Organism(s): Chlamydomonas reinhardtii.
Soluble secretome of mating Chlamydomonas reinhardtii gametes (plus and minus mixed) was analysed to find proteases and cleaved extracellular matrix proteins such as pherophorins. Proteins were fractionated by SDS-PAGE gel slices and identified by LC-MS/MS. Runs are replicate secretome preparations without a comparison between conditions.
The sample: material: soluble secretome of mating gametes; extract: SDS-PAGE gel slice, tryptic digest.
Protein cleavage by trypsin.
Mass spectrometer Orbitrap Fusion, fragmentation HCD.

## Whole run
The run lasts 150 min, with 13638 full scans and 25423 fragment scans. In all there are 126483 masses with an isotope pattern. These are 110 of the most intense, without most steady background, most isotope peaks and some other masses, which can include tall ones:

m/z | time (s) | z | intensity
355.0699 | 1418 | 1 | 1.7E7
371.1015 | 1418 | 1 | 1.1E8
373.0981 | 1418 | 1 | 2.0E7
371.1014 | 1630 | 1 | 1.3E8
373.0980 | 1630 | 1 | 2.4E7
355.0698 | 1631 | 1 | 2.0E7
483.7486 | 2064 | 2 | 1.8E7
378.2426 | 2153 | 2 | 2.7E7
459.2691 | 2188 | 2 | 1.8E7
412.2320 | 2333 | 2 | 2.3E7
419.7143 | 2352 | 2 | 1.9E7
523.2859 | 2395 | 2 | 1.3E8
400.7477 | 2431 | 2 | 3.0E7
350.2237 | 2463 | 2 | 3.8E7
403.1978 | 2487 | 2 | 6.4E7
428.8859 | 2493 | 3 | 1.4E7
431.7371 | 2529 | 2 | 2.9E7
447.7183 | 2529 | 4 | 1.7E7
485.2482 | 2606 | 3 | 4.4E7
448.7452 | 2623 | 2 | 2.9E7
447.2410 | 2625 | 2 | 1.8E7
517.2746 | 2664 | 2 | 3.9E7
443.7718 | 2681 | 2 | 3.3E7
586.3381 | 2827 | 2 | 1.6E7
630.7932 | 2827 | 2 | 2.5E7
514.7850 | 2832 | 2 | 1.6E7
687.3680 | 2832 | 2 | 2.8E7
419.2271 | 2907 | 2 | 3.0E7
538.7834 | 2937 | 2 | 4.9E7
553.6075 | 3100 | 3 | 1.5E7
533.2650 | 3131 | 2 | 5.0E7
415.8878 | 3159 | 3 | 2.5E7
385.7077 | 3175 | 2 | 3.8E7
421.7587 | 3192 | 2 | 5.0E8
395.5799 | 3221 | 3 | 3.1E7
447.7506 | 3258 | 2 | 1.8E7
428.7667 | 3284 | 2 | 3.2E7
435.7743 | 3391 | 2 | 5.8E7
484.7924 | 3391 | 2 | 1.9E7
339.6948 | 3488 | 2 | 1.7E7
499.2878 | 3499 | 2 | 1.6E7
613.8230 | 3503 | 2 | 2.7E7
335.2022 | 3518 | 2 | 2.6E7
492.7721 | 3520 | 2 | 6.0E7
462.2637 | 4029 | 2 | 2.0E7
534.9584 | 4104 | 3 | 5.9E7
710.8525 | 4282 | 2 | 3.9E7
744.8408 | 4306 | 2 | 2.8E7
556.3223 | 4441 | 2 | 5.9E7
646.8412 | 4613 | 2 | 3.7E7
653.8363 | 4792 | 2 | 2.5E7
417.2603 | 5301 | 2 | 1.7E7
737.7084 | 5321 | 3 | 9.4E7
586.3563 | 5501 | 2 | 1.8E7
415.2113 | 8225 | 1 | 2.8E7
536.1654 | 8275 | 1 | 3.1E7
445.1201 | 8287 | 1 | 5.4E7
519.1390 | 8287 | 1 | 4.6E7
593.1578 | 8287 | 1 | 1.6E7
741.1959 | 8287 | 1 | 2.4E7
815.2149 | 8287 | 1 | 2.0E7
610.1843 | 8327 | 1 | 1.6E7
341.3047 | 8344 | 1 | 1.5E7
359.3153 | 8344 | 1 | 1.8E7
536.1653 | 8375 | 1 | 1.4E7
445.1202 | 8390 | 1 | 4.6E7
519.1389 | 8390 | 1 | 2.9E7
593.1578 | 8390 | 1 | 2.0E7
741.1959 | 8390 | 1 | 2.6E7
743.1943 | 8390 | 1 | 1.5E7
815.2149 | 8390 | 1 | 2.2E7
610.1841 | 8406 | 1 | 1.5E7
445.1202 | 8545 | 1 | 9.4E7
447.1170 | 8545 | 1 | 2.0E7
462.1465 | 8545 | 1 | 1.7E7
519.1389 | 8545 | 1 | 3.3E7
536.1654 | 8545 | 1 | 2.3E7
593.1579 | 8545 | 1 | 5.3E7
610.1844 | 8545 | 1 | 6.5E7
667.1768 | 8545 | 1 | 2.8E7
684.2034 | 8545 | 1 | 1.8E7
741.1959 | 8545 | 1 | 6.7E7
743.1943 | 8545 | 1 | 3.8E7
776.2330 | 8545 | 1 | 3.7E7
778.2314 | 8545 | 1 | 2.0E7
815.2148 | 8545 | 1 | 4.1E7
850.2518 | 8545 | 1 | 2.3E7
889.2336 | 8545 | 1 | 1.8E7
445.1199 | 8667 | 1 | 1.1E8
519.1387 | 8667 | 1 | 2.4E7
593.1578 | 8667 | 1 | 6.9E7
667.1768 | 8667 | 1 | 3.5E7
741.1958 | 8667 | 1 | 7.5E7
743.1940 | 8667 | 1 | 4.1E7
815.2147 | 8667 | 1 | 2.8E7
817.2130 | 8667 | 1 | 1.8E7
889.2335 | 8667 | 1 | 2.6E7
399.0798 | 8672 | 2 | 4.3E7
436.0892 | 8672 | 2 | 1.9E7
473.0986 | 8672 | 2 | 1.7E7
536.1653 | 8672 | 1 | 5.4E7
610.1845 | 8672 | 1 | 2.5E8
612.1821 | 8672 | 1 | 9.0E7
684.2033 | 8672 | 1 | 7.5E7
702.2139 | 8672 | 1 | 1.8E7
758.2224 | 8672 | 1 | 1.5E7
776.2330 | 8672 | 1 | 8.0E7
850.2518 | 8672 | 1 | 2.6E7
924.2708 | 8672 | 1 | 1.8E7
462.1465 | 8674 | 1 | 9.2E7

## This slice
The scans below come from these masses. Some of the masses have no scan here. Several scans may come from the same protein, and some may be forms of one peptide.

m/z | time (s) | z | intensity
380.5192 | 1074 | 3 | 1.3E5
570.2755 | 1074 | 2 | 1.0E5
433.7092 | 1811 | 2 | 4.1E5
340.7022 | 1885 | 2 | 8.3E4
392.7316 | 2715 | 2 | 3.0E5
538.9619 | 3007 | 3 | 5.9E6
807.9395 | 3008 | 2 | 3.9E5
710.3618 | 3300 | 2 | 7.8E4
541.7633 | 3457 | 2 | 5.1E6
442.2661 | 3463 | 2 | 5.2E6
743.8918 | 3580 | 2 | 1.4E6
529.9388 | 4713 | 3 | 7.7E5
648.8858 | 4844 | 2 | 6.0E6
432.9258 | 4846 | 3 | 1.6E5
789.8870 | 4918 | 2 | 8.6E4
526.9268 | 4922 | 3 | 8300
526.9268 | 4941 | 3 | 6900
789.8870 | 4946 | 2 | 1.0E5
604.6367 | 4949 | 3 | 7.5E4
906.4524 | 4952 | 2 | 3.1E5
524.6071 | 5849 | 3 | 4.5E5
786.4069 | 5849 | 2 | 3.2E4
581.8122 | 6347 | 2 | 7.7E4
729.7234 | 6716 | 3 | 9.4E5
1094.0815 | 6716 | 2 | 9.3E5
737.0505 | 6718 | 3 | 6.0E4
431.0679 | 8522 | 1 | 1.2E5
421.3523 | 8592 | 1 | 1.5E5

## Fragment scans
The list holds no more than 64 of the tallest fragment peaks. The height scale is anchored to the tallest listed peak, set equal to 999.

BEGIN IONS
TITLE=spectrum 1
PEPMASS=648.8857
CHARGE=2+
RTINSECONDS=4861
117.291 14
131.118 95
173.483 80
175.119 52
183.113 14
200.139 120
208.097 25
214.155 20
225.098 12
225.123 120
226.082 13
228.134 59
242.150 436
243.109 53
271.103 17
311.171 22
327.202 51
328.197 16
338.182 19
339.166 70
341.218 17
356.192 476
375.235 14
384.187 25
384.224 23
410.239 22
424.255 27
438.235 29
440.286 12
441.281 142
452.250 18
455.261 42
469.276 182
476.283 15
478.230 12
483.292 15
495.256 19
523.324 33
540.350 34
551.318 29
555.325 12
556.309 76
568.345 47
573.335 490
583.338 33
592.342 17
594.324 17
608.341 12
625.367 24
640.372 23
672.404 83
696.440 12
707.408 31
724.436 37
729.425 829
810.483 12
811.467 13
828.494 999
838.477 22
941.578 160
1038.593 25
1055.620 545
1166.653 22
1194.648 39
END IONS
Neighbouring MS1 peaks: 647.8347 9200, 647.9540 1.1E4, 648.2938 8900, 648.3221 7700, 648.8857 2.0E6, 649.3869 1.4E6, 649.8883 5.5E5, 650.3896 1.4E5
Identified fragments: 175.119 is y1, 200.139 is internal NI-CO, 214.155 is a2, 225.123 is b2-NH3, 228.134 is internal NI, 242.150 is b2, 243.109 is internal QN, 327.202 is internal NIV, 328.197 is a3, 338.182 is b3-H2O, 339.166 is b3-NH3, 356.192 is b3, 375.235 is y3, 384.224 is internal NIVG, 441.281 is a4, 452.250 is b4-NH3, 455.261 is internal QNIV, 469.276 is b4, 476.283 is y4, 540.350 is a5, 551.318 is b5-NH3, 555.325 is y5-H2O, 556.309 is y5-NH3, 568.345 is b5, 573.335 is y5, 583.338 is y11-H2O^2+, 592.342 is y11^2+, 608.341 is b6-NH3, 625.367 is b6, 640.372 is precursor-NH3^2+, 672.404 is y6, 696.440 is a7, 707.408 is b7-NH3, 724.436 is b7, 729.425 is y7, 810.483 is y8-H2O, 811.467 is y8-NH3, 828.494 is y8, 941.578 is y9, 1038.593 is y10-NH3, 1055.620 is y10, 1166.653 is y11-NH3
Suggested sequence: LQNIVGVPTSIR (confidence 99%)

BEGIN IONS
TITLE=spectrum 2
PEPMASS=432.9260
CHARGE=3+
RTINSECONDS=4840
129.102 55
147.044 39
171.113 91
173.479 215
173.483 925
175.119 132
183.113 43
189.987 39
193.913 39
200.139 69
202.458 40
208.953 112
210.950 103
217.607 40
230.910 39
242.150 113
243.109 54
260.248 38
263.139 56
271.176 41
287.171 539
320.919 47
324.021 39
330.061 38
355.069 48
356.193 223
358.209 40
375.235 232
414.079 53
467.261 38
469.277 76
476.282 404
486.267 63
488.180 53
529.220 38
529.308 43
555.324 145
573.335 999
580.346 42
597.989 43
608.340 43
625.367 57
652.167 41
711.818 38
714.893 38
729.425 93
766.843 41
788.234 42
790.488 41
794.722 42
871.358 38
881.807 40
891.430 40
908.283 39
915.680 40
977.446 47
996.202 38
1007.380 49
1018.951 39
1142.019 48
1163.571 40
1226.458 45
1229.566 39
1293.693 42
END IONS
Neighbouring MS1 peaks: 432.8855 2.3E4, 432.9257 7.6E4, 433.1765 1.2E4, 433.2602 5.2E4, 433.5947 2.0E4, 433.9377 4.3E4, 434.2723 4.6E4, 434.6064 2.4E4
The same neutral mass as scan 1, in a different charge state and at about the same time. Recurring here: that scan's b3, b4, b6, y1, y3, y4, y5 and y7.
Identified fragments: 175.119 is y1, 242.150 is b2, 243.109 is internal QN, 271.176 is y2-NH3, 287.171 is y5^2+, 356.193 is b3, 358.209 is y3-NH3, 375.235 is y3, 469.277 is b4, 476.282 is y4, 555.324 is y5-H2O, 573.335 is y5, 608.340 is b6-NH3, 625.367 is b6, 729.425 is y7
Suggested sequence: LQNIVGVPTSIR (confidence 99%)

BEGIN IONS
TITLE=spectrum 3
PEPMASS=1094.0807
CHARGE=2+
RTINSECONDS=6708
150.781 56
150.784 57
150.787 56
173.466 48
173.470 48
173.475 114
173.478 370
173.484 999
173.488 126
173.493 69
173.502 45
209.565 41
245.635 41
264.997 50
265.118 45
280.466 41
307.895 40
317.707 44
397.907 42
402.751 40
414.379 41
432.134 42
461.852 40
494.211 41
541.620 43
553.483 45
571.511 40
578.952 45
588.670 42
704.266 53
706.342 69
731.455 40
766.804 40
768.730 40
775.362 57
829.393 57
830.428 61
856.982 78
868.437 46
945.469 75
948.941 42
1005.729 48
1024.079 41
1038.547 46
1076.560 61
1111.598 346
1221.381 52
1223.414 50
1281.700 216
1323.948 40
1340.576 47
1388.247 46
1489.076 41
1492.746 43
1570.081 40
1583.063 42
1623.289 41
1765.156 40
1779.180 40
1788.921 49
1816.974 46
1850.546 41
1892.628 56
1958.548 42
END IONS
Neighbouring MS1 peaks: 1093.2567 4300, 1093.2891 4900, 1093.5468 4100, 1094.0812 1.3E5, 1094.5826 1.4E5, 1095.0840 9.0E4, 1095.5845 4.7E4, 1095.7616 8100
Identified fragments: 265.118 is b2, 706.342 is b6, 775.362 is b7-H2O, 830.428 is y7, 945.469 is b9-H2O, 1076.560 is b10, 1111.598 is y10, 1281.700 is y12
Suggested sequence: TYEQALSLGIPLATLDEQPK (confidence 90%)

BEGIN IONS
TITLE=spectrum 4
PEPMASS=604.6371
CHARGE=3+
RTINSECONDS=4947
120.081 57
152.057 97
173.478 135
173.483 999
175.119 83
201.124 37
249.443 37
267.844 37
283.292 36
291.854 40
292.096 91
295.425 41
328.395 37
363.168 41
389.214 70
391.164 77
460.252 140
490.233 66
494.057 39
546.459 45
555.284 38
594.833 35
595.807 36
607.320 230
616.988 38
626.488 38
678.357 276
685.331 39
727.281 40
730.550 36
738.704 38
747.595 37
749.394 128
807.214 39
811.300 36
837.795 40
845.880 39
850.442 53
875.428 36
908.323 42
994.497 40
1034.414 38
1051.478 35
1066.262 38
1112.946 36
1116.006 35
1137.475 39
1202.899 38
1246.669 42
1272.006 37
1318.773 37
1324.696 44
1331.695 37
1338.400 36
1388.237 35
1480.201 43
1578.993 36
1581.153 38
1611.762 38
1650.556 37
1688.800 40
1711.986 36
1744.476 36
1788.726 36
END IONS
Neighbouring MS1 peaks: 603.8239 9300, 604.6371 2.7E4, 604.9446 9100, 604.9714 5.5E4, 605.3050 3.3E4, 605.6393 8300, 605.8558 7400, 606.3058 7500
Identified fragments: 120.081 is Imm-F, 175.119 is y1, 292.096 is b3, 363.168 is a4, 389.214 is y3, 391.164 is b4, 460.252 is y4, 490.233 is b5, 607.320 is y5, 678.357 is y6, 749.394 is y7, 850.442 is y8, 875.428 is b10, 994.497 is y10
Suggested sequence: SGM[+15.9949]VVGLGTGSTAAFAVDR (confidence 99%)

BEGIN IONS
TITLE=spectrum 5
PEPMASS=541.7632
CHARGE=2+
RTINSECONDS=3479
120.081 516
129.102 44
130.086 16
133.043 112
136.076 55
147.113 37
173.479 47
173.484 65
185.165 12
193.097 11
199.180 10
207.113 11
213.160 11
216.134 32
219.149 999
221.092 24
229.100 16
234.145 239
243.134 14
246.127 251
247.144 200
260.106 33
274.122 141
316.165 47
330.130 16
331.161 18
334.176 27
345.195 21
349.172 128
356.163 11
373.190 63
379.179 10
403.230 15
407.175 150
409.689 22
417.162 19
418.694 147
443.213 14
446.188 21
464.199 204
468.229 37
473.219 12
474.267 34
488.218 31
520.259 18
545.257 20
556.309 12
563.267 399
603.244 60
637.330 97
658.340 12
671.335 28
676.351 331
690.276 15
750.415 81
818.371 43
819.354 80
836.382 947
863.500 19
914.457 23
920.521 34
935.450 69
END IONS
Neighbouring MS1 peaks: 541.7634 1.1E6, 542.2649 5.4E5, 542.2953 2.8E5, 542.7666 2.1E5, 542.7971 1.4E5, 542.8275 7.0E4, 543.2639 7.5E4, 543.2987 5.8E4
Identified fragments: 120.081 is Imm-F, 129.102 is y1-H2O, 130.086 is y1-NH3, 133.043 is Imm-C(cam), 147.113 is y1, 185.165 is internal IV-CO, 213.160 is internal IV, 216.134 is y2-H2O, 219.149 is a2, 234.145 is y2, 246.127 is internal C[+57.0215]I-CO, 247.144 is b2, 260.106 is internal VC[+57.0215], 274.122 is internal C[+57.0215]I, 330.130 is internal VDD, 331.161 is y3-H2O, 349.172 is y3, 373.190 is internal VC[+57.0215]I, 379.179 is a3, 407.175 is b3, 409.689 is y7-H2O^2+, 417.162 is internal VDDS, 418.694 is y7^2+, 443.213 is internal IVDD, 446.188 is y4-H2O, 464.199 is y4, 468.229 is y8^2+, 488.218 is internal C[+57.0215]IVD, 520.259 is b4, 545.257 is y5-H2O, 563.267 is y5, 658.340 is y6-H2O, 676.351 is y6, 818.371 is y7-H2O, 819.354 is y7-NH3, 836.382 is y7, 935.450 is y8
Suggested sequence: FVC[+57.0215]IVDDSK (confidence 99%)
Further peaks fit a co-eluting peptide: YGIIYAGAQK [z=2] - 221.092 is b2, 334.176 is b3, 403.230 is y4, 474.267 is y5, 637.330 is y6, 750.415 is y7, 863.500 is y8, 920.521 is y9

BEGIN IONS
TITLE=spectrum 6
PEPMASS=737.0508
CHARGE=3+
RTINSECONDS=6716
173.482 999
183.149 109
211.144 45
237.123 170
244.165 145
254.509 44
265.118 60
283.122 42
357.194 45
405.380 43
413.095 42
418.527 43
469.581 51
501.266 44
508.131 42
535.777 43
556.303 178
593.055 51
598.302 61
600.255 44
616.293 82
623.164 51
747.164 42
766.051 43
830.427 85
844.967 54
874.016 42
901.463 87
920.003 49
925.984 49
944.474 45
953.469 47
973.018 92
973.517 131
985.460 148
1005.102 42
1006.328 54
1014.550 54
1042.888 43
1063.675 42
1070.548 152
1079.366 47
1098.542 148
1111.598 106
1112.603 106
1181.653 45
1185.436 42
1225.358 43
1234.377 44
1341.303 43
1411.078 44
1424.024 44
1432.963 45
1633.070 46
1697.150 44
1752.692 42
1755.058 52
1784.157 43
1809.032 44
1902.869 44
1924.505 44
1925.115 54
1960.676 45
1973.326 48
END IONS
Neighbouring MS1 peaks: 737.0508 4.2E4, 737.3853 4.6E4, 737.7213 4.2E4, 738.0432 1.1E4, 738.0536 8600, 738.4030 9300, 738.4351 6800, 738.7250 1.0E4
Identified fragments: 237.123 is a2, 244.165 is y2, 265.118 is b2, 501.266 is y4, 556.303 is y10^2+, 616.293 is y5, 830.427 is y7, 901.463 is y8, 973.018 is y18^2+, 973.517 is y18^2+ isotope, 985.460 is b9, 1014.550 is y9, 1070.548 is a10, 1098.542 is b10, 1111.598 is y10, 1112.603 is y10 isotope
Suggested sequence: TYEQALSLGIPLATLDEQPK, carrying a sodium ion in place of a proton (+21.982 Da) at an undetermined site (confidence 40%) / another sequence or form (confidence 60%)

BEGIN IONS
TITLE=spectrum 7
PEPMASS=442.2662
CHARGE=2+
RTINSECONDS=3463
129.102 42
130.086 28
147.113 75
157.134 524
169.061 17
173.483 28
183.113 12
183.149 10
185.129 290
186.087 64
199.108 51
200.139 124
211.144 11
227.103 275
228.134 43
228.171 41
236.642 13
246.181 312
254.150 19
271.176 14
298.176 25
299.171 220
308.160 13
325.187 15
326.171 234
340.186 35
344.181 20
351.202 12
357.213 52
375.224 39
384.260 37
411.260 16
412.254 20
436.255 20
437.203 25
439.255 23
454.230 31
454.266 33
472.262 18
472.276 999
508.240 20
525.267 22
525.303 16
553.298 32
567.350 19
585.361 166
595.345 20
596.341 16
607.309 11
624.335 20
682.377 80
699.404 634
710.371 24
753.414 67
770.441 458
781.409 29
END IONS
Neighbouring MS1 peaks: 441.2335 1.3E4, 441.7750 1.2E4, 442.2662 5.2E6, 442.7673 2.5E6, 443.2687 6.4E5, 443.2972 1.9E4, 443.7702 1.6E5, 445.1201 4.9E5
Identified fragments: 129.102 is y1-H2O, 130.086 is y1-NH3, 147.113 is y1, 157.134 is a2, 183.149 is internal LP-CO, 185.129 is b2, 186.087 is internal AN, 199.108 is internal PE-CO, 200.139 is internal NL-CO, 211.144 is internal LP, 227.103 is internal PE, 228.134 is internal NL, 228.171 is y2-H2O, 236.642 is y4^2+, 246.181 is y2, 271.176 is a3, 299.171 is b3, 308.160 is internal PEV-H2O, 325.187 is internal NLP, 326.171 is internal PEV, 340.186 is internal LPE, 357.213 is y3-H2O, 375.224 is y3, 384.260 is a4, 412.254 is b4, 439.255 is internal LPEV, 454.230 is internal NLPE, 454.266 is y4-H2O, 472.276 is y4, 567.350 is y5-H2O, 585.361 is y5, 682.377 is y6-NH3, 699.404 is y6, 753.414 is y7-NH3, 770.441 is y7
Suggested sequence: LANLPEVK (confidence 99%)

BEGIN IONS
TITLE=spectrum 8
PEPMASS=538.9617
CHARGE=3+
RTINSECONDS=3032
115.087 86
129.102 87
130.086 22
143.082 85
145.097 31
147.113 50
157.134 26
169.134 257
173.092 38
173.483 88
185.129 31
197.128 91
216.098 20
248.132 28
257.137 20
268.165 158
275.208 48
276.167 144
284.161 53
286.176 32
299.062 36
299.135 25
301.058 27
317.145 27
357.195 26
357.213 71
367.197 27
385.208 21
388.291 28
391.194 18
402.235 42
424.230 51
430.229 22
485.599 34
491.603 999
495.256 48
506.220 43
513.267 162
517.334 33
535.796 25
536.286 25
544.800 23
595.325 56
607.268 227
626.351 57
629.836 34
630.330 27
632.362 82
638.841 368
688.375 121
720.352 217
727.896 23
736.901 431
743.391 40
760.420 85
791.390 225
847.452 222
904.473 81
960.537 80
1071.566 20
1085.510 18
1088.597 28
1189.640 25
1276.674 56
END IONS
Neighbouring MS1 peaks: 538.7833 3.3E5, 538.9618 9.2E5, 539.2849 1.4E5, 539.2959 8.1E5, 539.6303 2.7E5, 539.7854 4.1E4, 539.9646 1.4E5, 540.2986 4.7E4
Identified fragments: 115.087 is a2, 129.102 is y1-H2O, 130.086 is y1-NH3, 143.082 is b2, 147.113 is y1, 268.165 is internal APV, 275.208 is y2, 284.161 is internal PVS, 299.135 is internal STQ-H2O, 317.145 is internal STQ, 385.208 is internal PVST, 388.291 is y3, 424.230 is y7^2+, 430.229 is internal STQL, 491.603 is y13^3+, 513.267 is internal PVSTQ, 517.334 is y4, 535.796 is y9-H2O^2+, 536.286 is y9-NH3^2+, 544.800 is y9^2+, 595.325 is y10^2+, 626.351 is internal PVSTQL, 629.836 is y11-H2O^2+, 630.330 is y11-NH3^2+, 632.362 is y5, 638.841 is y11^2+, 688.375 is y12^2+, 727.896 is y13-H2O^2+, 736.901 is y13^2+, 743.391 is y6-NH3, 760.420 is y6, 847.452 is y7, 960.537 is y8, 1071.566 is y9-NH3, 1088.597 is y9, 1189.640 is y10, 1276.674 is y11
Suggested sequence: AAPVSTQLSQDELKK (confidence 99%)

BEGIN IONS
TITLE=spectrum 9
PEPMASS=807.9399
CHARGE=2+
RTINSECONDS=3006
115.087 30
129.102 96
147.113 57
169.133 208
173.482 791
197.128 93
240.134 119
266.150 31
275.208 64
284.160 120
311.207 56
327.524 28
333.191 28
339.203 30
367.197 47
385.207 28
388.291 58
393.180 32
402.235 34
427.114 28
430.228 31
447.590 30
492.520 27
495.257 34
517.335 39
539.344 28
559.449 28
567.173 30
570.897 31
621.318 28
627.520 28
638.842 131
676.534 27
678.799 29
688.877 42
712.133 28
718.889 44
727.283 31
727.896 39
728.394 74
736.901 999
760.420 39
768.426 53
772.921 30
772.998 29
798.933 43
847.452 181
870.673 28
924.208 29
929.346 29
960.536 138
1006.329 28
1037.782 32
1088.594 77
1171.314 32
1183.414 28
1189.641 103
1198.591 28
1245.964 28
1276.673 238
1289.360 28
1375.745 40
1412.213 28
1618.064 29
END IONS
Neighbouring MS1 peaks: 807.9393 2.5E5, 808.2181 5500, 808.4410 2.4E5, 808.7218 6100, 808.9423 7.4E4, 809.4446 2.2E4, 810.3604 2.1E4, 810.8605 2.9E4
Same neutral mass as scan 8, in a different charge state and at about the same time. Shared peaks include scan 8's y6, y7, y8, y9, y10, y11, y11^2+ and y13^2+.
Identified fragments: 115.087 is a2, 129.102 is y1-H2O, 147.113 is y1, 169.133 is internal PV-CO, 197.128 is internal PV, 240.134 is b3, 266.150 is internal PVS-H2O, 275.208 is y2, 284.160 is internal PVS, 311.207 is a4, 339.203 is b4, 385.207 is internal PVST, 388.291 is y3, 430.228 is internal STQL, 517.335 is y4, 638.842 is y11^2+, 727.896 is y13-H2O^2+, 728.394 is y13-NH3^2+, 736.901 is y13^2+, 760.420 is y6, 768.426 is b8, 798.933 is precursor-H2O^2+, 847.452 is y7, 960.536 is y8, 1088.594 is y9, 1189.641 is y10, 1276.673 is y11, 1375.745 is y12
Suggested sequence: AAPVSTQLSQDELKK (confidence 99%)

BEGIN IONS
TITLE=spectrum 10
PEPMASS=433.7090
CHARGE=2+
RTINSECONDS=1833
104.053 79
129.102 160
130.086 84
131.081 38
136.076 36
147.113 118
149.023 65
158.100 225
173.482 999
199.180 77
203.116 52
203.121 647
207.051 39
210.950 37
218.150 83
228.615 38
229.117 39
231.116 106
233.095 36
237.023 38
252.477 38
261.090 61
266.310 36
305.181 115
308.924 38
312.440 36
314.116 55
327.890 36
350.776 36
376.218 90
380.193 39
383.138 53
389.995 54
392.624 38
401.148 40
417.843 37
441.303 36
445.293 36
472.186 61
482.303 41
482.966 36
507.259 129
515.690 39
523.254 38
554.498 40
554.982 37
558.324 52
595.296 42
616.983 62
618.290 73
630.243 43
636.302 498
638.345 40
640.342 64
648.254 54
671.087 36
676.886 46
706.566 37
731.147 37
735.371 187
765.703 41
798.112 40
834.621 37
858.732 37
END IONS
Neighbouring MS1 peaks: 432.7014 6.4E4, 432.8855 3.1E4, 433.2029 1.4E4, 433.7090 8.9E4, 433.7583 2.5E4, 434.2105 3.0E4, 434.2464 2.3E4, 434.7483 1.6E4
Identified fragments: 104.053 is Imm-M, 129.102 is y1-H2O, 130.086 is y1-NH3, 147.113 is y1, 203.121 is a2, 218.150 is y2, 231.116 is b2, 305.181 is y3, 376.218 is y4, 507.259 is y5, 618.290 is y6-H2O, 636.302 is y6, 735.371 is y7
Suggested sequence: MVEMASAK (confidence 99%)

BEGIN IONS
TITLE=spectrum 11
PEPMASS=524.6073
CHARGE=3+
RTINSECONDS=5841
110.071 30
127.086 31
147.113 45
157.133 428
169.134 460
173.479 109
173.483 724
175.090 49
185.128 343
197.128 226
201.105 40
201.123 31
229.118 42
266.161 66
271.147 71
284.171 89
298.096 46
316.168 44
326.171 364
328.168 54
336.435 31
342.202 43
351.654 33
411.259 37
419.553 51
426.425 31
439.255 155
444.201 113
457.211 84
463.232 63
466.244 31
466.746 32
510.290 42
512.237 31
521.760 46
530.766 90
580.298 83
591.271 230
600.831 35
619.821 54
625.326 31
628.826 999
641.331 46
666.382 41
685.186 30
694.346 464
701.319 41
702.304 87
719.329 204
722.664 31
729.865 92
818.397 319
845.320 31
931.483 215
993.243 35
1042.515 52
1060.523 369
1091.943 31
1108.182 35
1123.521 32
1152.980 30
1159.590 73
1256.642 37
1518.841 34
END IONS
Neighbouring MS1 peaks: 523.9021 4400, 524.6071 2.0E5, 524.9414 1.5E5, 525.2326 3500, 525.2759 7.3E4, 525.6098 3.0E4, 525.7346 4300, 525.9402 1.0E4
Identified fragments: 110.071 is Imm-H, 147.113 is y1, 157.133 is a2, 169.134 is internal PV-CO, 185.128 is b2, 197.128 is internal PV, 201.123 is internal VE-CO, 229.118 is internal VE, 266.161 is y2-H2O, 284.171 is y2, 298.096 is internal C[+57.0215]H, 316.168 is b3, 326.171 is internal PVE, 328.168 is internal MPV, 342.202 is internal VEI, 351.654 is y5-NH3^2+, 419.553 is y10^3+, 439.255 is internal PVEI, 444.201 is y3, 457.211 is internal MPVE, 463.232 is y11^3+, 466.244 is y7^2+, 466.746 is y7^2+ isotope, 521.760 is y8-H2O^2+, 530.766 is y8^2+, 580.298 is y9^2+, 591.271 is y4, 619.821 is y10-H2O^2+, 628.826 is y10^2+, 641.331 is b6, 666.382 is internal PVEIVQ, 694.346 is y11^2+, 702.304 is y5-NH3, 719.329 is y5, 729.865 is y12^2+, 818.397 is y6, 931.483 is y7, 1042.515 is y8-H2O, 1060.523 is y8, 1159.590 is y9, 1256.642 is y10
Suggested sequence: LAMPVEIVQFC[+57.0215]HK (confidence 99%)

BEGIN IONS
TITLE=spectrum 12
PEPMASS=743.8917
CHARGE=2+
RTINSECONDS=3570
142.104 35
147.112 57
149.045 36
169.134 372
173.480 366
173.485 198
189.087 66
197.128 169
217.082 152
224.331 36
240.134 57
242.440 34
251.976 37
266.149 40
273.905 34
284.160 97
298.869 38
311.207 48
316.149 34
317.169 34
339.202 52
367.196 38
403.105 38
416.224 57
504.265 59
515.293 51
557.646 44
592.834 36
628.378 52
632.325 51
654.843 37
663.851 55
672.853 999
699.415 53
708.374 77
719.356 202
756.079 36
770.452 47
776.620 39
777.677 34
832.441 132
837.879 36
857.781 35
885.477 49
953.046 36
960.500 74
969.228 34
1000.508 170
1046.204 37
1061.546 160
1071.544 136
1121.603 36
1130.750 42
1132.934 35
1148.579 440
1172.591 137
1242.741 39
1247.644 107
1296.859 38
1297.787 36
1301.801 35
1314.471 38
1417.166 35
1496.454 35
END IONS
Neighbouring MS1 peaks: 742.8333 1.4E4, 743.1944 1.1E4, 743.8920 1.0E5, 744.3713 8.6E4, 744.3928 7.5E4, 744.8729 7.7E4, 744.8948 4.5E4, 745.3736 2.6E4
Against scan 8, the neutral mass is about 128.09 Da lighter. Recurring here: that scan's y1. Moved by the same mass: scan 8's y5 to 504.265 (y4 here), y6 to 632.325 (y5 here), y7 to 719.356 (y6 here), y8 to 832.441 (y7 here), y9 to 960.500 (y8 here).
Identified fragments: 147.112 is y1, 169.134 is internal PV-CO, 189.087 is internal ST, 197.128 is internal PV, 240.134 is b3, 266.149 is internal PVS-H2O, 284.160 is internal PVS, 311.207 is a4, 339.202 is b4, 504.265 is y4, 632.325 is y5, 663.851 is y12-H2O^2+, 672.853 is y12^2+, 708.374 is y13^2+, 719.356 is y6, 832.441 is y7, 960.500 is y8, 1061.546 is y9, 1148.579 is y10, 1247.644 is y11
Suggested sequence: AAPVSTQLSQDELK (confidence 99%)

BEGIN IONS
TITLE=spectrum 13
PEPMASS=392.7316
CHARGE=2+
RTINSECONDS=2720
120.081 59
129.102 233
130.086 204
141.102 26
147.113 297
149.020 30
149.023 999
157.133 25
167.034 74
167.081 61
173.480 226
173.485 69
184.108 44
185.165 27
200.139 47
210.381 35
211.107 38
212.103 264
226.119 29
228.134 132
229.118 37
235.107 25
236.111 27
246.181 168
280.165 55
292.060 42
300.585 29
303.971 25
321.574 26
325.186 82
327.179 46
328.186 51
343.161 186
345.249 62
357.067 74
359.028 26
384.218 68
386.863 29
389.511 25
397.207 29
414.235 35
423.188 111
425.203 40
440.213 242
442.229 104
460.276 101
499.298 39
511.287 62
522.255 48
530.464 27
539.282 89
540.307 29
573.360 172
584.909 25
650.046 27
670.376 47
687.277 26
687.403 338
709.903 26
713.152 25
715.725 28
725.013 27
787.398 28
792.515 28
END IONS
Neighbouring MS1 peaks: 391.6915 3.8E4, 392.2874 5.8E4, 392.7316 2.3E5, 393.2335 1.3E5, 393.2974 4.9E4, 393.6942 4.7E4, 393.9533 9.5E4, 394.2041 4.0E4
Identified fragments: 129.102 is y1-H2O, 130.086 is y1-NH3, 147.113 is y1, 184.108 is a2, 200.139 is internal NL-CO, 212.103 is b2, 228.134 is internal NL, 229.118 is internal LD, 246.181 is y2, 325.186 is b3, 328.186 is internal LDV, 343.161 is internal NLD, 345.249 is y3, 384.218 is precursor-NH3^2+, 423.188 is b4-NH3, 440.213 is b4, 442.229 is internal NLDV, 460.276 is y4, 511.287 is a5, 522.255 is b5-NH3, 539.282 is b5, 573.360 is y5, 670.376 is y6-NH3, 687.403 is y6
Suggested sequence: PNLDVVK (confidence 99%)

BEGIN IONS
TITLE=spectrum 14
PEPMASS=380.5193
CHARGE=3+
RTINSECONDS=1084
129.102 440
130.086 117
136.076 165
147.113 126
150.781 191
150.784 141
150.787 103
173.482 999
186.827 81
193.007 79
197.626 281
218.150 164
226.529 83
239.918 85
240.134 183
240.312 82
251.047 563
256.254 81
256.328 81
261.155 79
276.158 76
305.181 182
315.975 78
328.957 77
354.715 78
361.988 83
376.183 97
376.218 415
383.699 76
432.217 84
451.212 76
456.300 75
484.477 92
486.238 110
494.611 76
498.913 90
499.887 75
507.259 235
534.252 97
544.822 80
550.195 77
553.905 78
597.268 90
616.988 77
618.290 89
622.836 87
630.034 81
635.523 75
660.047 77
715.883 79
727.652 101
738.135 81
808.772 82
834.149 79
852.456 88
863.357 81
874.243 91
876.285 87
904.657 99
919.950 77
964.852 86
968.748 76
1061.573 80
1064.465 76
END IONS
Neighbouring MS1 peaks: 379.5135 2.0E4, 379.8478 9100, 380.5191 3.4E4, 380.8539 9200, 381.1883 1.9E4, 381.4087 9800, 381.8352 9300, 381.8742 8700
Relative to scan 10, the neutral mass is about 273.13 Da heavier. The peaks in common include scan 10's y1, y2, y3, y4 and y5.
Identified fragments: 129.102 is y1-H2O, 130.086 is y1-NH3, 147.113 is y1, 218.150 is y2, 240.134 is b2-H2O, 305.181 is y3, 376.218 is y4, 486.238 is b4-H2O, 507.259 is y5, 618.290 is y6-H2O
Suggested sequence: EKM[+15.9949]VEMASAK (confidence 99%)

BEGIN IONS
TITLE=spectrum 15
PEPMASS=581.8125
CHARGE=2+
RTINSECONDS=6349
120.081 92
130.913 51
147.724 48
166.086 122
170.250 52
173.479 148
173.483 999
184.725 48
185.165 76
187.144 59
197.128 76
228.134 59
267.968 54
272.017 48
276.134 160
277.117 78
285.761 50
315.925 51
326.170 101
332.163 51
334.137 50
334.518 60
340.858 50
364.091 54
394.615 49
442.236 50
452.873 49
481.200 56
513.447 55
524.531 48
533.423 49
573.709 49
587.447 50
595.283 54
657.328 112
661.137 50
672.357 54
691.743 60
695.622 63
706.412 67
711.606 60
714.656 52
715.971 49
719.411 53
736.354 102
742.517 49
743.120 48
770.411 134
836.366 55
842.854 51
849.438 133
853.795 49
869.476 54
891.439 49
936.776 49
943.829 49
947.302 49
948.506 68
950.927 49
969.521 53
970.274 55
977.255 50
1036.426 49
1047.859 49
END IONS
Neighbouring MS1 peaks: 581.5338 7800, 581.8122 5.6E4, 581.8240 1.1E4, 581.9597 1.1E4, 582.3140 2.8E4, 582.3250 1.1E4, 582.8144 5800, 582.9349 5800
Identified fragments: 120.081 is Imm-F, 166.086 is y1, 276.134 is y2-H2O, 277.117 is y2-NH3, 332.163 is b3, 657.328 is b6, 706.412 is b7-CH4SO, 770.411 is b7, 869.476 is b8
Suggested sequence: LAM[+15.9949]PVEIVQF (confidence 85%) / another sequence or form (confidence 15%)

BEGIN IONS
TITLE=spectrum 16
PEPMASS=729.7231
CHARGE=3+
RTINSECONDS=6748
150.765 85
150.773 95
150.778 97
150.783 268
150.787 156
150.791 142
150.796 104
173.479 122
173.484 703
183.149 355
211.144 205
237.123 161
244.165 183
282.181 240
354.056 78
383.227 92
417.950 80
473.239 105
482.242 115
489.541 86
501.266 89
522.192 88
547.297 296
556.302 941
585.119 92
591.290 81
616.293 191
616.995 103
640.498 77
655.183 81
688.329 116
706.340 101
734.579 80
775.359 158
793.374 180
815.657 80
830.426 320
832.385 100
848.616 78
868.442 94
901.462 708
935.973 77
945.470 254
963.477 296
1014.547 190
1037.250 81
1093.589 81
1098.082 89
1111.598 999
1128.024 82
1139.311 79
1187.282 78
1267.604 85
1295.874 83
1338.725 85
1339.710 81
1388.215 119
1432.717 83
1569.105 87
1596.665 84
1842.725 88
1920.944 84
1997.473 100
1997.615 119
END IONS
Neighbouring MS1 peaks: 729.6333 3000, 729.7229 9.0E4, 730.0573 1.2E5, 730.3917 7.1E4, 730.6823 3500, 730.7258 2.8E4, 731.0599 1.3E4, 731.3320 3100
Same neutral mass as scan 3, at another charge. The peaks in common include scan 3's b6, y7 and y10.
Identified fragments: 183.149 is internal IP-CO, 211.144 is internal IP, 237.123 is a2, 244.165 is y2, 282.181 is internal PLA, 383.227 is internal PLAT, 501.266 is y4, 547.297 is y10-H2O^2+, 556.302 is y10^2+, 616.293 is y5, 688.329 is b6-H2O, 706.340 is b6, 775.359 is b7-H2O, 793.374 is b7, 830.426 is y7, 901.462 is y8, 945.470 is b9-H2O, 963.477 is b9, 1014.547 is y9, 1093.589 is y10-H2O, 1111.598 is y10
Suggested sequence: TYEQALSLGIPLATLDEQPK (confidence 99%)

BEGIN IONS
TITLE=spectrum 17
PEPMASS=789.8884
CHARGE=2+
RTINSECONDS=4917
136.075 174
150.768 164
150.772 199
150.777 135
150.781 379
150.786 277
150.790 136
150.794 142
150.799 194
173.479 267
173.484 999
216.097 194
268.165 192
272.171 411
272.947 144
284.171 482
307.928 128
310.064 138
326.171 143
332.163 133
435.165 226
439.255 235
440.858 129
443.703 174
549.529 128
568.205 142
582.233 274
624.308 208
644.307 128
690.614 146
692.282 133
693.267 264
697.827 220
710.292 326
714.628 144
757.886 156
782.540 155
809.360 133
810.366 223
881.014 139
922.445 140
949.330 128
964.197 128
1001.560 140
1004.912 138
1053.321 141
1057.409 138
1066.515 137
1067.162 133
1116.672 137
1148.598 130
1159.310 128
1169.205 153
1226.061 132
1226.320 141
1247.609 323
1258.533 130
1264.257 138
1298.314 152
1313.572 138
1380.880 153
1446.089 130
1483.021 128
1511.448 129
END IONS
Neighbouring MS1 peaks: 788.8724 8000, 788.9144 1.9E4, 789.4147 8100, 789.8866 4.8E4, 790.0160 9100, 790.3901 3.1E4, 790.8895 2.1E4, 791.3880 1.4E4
Identified fragments: 268.165 is b3-CH4SO, 284.171 is y2, 326.171 is internal PVE, 332.163 is b3, 435.165 is y3, 439.255 is internal PVEI, 582.233 is y4, 624.308 is y10^2+, 693.267 is y5-NH3, 697.827 is y11^2+, 710.292 is y5, 757.886 is precursor-CH4SO^2+, 809.360 is y6, 922.445 is y7, 1247.609 is y10
Suggested sequence: LAM[+15.9949]PVEIVQFC[+47.9847]HK (confidence 90%)

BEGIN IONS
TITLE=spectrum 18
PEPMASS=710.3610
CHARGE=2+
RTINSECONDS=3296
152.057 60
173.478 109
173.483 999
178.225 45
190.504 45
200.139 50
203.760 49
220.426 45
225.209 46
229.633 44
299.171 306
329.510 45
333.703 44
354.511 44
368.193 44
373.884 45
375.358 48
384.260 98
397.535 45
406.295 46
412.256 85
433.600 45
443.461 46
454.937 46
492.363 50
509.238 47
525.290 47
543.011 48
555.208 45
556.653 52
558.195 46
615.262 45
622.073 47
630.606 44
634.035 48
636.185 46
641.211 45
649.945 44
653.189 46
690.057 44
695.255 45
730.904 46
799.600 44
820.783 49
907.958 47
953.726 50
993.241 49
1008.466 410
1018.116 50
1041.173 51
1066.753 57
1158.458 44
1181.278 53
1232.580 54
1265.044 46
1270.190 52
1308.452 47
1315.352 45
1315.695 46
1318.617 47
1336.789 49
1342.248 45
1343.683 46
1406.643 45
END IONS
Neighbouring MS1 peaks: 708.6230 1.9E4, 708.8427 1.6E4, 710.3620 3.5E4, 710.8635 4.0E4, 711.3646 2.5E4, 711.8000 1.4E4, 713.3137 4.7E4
Identified fragments: 200.139 is y2-H2O, 299.171 is b3, 384.260 is a4, 412.256 is b4, 555.208 is y5, 1008.466 is y9
Suggested sequence: LANLPEVKGC[+47.9847]EAK (confidence 35%) / another sequence or form (confidence 65%)

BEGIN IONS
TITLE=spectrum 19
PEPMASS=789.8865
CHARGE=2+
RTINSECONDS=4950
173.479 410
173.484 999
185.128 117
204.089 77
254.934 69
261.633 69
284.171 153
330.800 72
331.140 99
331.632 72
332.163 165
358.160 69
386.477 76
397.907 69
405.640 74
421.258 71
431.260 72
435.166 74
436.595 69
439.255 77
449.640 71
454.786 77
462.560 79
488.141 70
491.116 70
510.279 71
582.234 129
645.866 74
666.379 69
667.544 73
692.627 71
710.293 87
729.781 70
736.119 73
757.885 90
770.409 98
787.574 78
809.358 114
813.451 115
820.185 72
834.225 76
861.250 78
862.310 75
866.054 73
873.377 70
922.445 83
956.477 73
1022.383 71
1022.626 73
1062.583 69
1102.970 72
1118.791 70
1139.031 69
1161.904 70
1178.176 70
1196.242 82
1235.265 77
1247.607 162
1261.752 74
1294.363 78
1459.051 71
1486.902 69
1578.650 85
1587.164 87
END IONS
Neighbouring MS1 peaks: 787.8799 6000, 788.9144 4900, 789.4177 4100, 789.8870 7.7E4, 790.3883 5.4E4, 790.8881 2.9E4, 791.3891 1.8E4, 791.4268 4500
The same precursor as scan 17. Shared peaks include that scan's b3, y2, y3, y4, y5, y6, y7 and y10.
Identified fragments: 185.128 is b2, 284.171 is y2, 332.163 is b3, 435.166 is y3, 510.279 is b5-H2O, 582.234 is y4, 710.293 is y5, 757.885 is precursor-CH4SO^2+, 770.409 is b7, 809.358 is y6, 922.445 is y7, 1247.607 is y10
Suggested sequence: LAM[+15.9949]PVEIVQFC[+47.9847]HK (confidence 90%)

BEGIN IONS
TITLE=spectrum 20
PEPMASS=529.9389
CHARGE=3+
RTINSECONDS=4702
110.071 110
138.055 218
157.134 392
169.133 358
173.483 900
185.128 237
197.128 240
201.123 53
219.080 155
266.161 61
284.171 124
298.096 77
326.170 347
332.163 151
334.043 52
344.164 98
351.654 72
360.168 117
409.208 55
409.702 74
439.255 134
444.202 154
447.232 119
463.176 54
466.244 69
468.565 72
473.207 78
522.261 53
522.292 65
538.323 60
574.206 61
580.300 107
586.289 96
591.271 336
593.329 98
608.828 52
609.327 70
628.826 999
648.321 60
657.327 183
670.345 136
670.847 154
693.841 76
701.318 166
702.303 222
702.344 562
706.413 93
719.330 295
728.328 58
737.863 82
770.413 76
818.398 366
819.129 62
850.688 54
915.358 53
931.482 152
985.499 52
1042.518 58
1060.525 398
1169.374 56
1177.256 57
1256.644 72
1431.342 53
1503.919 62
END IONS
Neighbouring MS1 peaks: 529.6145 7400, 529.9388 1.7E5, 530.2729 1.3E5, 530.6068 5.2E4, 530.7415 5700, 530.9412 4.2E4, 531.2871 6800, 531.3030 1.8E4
Against scan 17, this peptide measures about 9.03 Da heavier. The peaks in common include that scan's b3 and y2. Shifted by that mass: that scan's y3 to 444.202, y4 to 591.271, y5 to 719.330, y6 to 818.398, y7 to 931.482.
Identified fragments: 110.071 is Imm-H, 157.134 is a2, 169.133 is internal PV-CO, 185.128 is b2, 197.128 is internal PV, 219.080 is internal AM[+15.9949], 266.161 is y2-H2O, 284.171 is y2, 298.096 is internal C[+57.0215]H, 326.170 is internal PVE, 332.163 is b3, 344.164 is internal M[+15.9949]PV, 351.654 is y5-NH3^2+, 360.168 is y5^2+, 409.702 is y6^2+, 439.255 is internal PVEI, 444.202 is y3, 466.244 is y7^2+, 468.565 is y11^3+, 473.207 is internal M[+15.9949]PVE, 538.323 is internal PVEIV, 580.300 is y9^2+, 591.271 is y4, 593.329 is b6-CH4SO, 628.826 is y10^2+, 657.327 is b6, 670.345 is y11-CH4SO^2+, 670.847 is y11-CH4SO^2+ isotope, 702.303 is y5-NH3, 702.344 is y11^2+, 706.413 is b7-CH4SO, 719.330 is y5, 737.863 is y12^2+, 770.413 is b7, 818.398 is y6, 931.482 is y7, 1042.518 is y8-H2O, 1060.525 is y8, 1256.644 is y10
Suggested sequence: LAM[+15.9949]PVEIVQFC[+57.0215]HK (confidence 99%)

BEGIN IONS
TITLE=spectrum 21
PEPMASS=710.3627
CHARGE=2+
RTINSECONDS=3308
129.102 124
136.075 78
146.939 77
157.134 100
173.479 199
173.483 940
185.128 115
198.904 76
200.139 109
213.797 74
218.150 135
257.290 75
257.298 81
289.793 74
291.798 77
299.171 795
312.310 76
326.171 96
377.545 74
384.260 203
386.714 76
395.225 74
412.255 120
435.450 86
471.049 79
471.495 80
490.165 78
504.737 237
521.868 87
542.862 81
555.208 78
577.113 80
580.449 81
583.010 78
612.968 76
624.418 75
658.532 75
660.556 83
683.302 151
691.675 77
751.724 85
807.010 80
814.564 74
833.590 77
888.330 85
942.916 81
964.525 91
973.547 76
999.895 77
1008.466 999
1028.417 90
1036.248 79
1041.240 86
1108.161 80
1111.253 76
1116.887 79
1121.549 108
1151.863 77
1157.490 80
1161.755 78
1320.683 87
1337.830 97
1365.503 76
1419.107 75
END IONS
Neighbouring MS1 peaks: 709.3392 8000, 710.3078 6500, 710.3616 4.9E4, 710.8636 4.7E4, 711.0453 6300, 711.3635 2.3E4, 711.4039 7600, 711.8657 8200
Compared with scan 7, this peptide measures about 536.19 Da heavier. The peaks in common include that scan's b2, b3 and b4. Shifted by that mass, divided by the ion's charge: that scan's y1 to 683.302 (y6 here), y4 to 1008.466 (y9 here), y4^2+ to 504.737 (y9^2+ here), y5 to 1121.549 (y10 here).
Identified fragments: 129.102 is y1-H2O, 157.134 is a2, 185.128 is b2, 200.139 is y2-H2O, 218.150 is y2, 299.171 is b3, 326.171 is internal PEV, 384.260 is a4, 395.225 is b4-NH3, 412.255 is b4, 504.737 is y9^2+, 555.208 is y5, 683.302 is y6, 1008.466 is y9, 1121.549 is y10
Suggested sequence: LANLPEVKGC[+47.9847]EAK (confidence 85%) / another sequence or form (confidence 15%)

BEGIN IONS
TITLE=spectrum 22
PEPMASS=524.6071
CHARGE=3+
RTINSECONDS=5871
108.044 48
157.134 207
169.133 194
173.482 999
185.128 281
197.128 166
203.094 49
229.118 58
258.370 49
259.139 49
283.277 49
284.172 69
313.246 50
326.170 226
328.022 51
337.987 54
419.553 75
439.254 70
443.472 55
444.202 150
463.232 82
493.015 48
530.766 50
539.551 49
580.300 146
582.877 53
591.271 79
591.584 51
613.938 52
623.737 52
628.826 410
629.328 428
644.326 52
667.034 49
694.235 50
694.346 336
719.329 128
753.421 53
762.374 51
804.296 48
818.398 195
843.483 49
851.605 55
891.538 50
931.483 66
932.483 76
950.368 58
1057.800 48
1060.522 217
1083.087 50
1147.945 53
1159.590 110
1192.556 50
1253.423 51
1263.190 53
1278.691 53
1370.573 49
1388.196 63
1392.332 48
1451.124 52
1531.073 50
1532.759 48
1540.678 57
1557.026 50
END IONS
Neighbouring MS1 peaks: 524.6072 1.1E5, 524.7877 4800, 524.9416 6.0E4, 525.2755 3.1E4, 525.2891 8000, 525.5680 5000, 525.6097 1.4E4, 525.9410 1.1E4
Same precursor as scan 11 and at about the same time. Recurring here: scan 11's y8, y8^2+, y9, y9^2+, y10^2+, y10^3+, y11^2+ and y11^3+.
Identified fragments: 157.134 is a2, 185.128 is b2, 284.172 is y2, 326.170 is internal PVE, 419.553 is y10^3+, 439.254 is internal PVEI, 444.202 is y3, 463.232 is y11^3+, 530.766 is y8^2+, 580.300 is y9^2+, 591.271 is y4, 628.826 is y10^2+, 629.328 is y10^2+ isotope, 694.346 is y11^2+, 719.329 is y5, 818.398 is y6, 931.483 is y7, 932.483 is y7 isotope, 1060.522 is y8, 1159.590 is y9
Suggested sequence: LAMPVEIVQFC[+57.0215]HK (confidence 99%)

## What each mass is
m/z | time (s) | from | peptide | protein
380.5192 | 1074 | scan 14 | EKM[+15.9949]VEMASAK | ribose-5-phosphate isomerase (A8IRQ1)
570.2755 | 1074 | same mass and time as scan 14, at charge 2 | EKM[+15.9949]VEMASAK | ribose-5-phosphate isomerase (A8IRQ1)
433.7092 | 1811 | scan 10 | MVEMASAK | ribose-5-phosphate isomerase (A8IRQ1)
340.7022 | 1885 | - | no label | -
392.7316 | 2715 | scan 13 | PNLDVVK | ribose-5-phosphate isomerase (A8IRQ1)
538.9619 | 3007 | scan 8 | AAPVSTQLSQDELKK | ribose-5-phosphate isomerase (A8IRQ1)
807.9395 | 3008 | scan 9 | AAPVSTQLSQDELKK | ribose-5-phosphate isomerase (A8IRQ1)
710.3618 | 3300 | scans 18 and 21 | LANLPEVKGC[+47.9847]EAK | ribose-5-phosphate isomerase (A8IRQ1)
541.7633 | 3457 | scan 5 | FVC[+57.0215]IVDDSK | ribose-5-phosphate isomerase (A8IRQ1)
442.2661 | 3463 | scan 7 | LANLPEVK | ribose-5-phosphate isomerase (A8IRQ1)
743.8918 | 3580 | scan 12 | AAPVSTQLSQDELK | ribose-5-phosphate isomerase (A8IRQ1)
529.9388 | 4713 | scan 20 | LAM[+15.9949]PVEIVQFC[+57.0215]HK | ribose-5-phosphate isomerase (A8IRQ1)
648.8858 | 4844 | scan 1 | LQNIVGVPTSIR | ribose-5-phosphate isomerase (A8IRQ1)
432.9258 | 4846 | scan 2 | LQNIVGVPTSIR | ribose-5-phosphate isomerase (A8IRQ1)
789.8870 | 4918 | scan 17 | LAM[+15.9949]PVEIVQFC[+47.9847]HK | ribose-5-phosphate isomerase (A8IRQ1)
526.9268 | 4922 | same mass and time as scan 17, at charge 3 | LAM[+15.9949]PVEIVQFC[+47.9847]HK | ribose-5-phosphate isomerase (A8IRQ1)
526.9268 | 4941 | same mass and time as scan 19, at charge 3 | LAM[+15.9949]PVEIVQFC[+47.9847]HK | ribose-5-phosphate isomerase (A8IRQ1)
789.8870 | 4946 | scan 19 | LAM[+15.9949]PVEIVQFC[+47.9847]HK | ribose-5-phosphate isomerase (A8IRQ1)
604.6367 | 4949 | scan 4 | SGM[+15.9949]VVGLGTGSTAAFAVDR | ribose-5-phosphate isomerase (A8IRQ1)
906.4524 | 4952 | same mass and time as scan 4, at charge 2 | SGM[+15.9949]VVGLGTGSTAAFAVDR | ribose-5-phosphate isomerase (A8IRQ1)
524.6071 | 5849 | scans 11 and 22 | LAMPVEIVQFC[+57.0215]HK | ribose-5-phosphate isomerase (A8IRQ1)
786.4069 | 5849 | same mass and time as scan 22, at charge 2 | LAMPVEIVQFC[+57.0215]HK | ribose-5-phosphate isomerase (A8IRQ1)
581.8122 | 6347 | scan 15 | LAM[+15.9949]PVEIVQF | ribose-5-phosphate isomerase (A8IRQ1)
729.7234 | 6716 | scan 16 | TYEQALSLGIPLATLDEQPK | ribose-5-phosphate isomerase (A8IRQ1)
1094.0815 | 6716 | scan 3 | TYEQALSLGIPLATLDEQPK | ribose-5-phosphate isomerase (A8IRQ1)
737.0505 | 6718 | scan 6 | TYEQALSLGIPLATLDEQPK and a sodium ion in place of a proton (+21.982 Da), position not fixed by the fragments (only a guess) | ribose-5-phosphate isomerase (A8IRQ1), if the peptide is right
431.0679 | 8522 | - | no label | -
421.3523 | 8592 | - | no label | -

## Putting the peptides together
- Scans 1, 2, 3, 4, 5, 7, 8, 9, 10, 11, 12, 13, 14, 15, 16, 17, 19, 20, 21 and 22: 13 peptides of ribose-5-phosphate isomerase (CHLRE_03g187450v5, A8IRQ1). These scans cover residues 24-38, 50-68, 78-109, 122-128, 137-155, 165-177 and 183-195 of its 269 residues. Scans 6 and 18 may belong here too.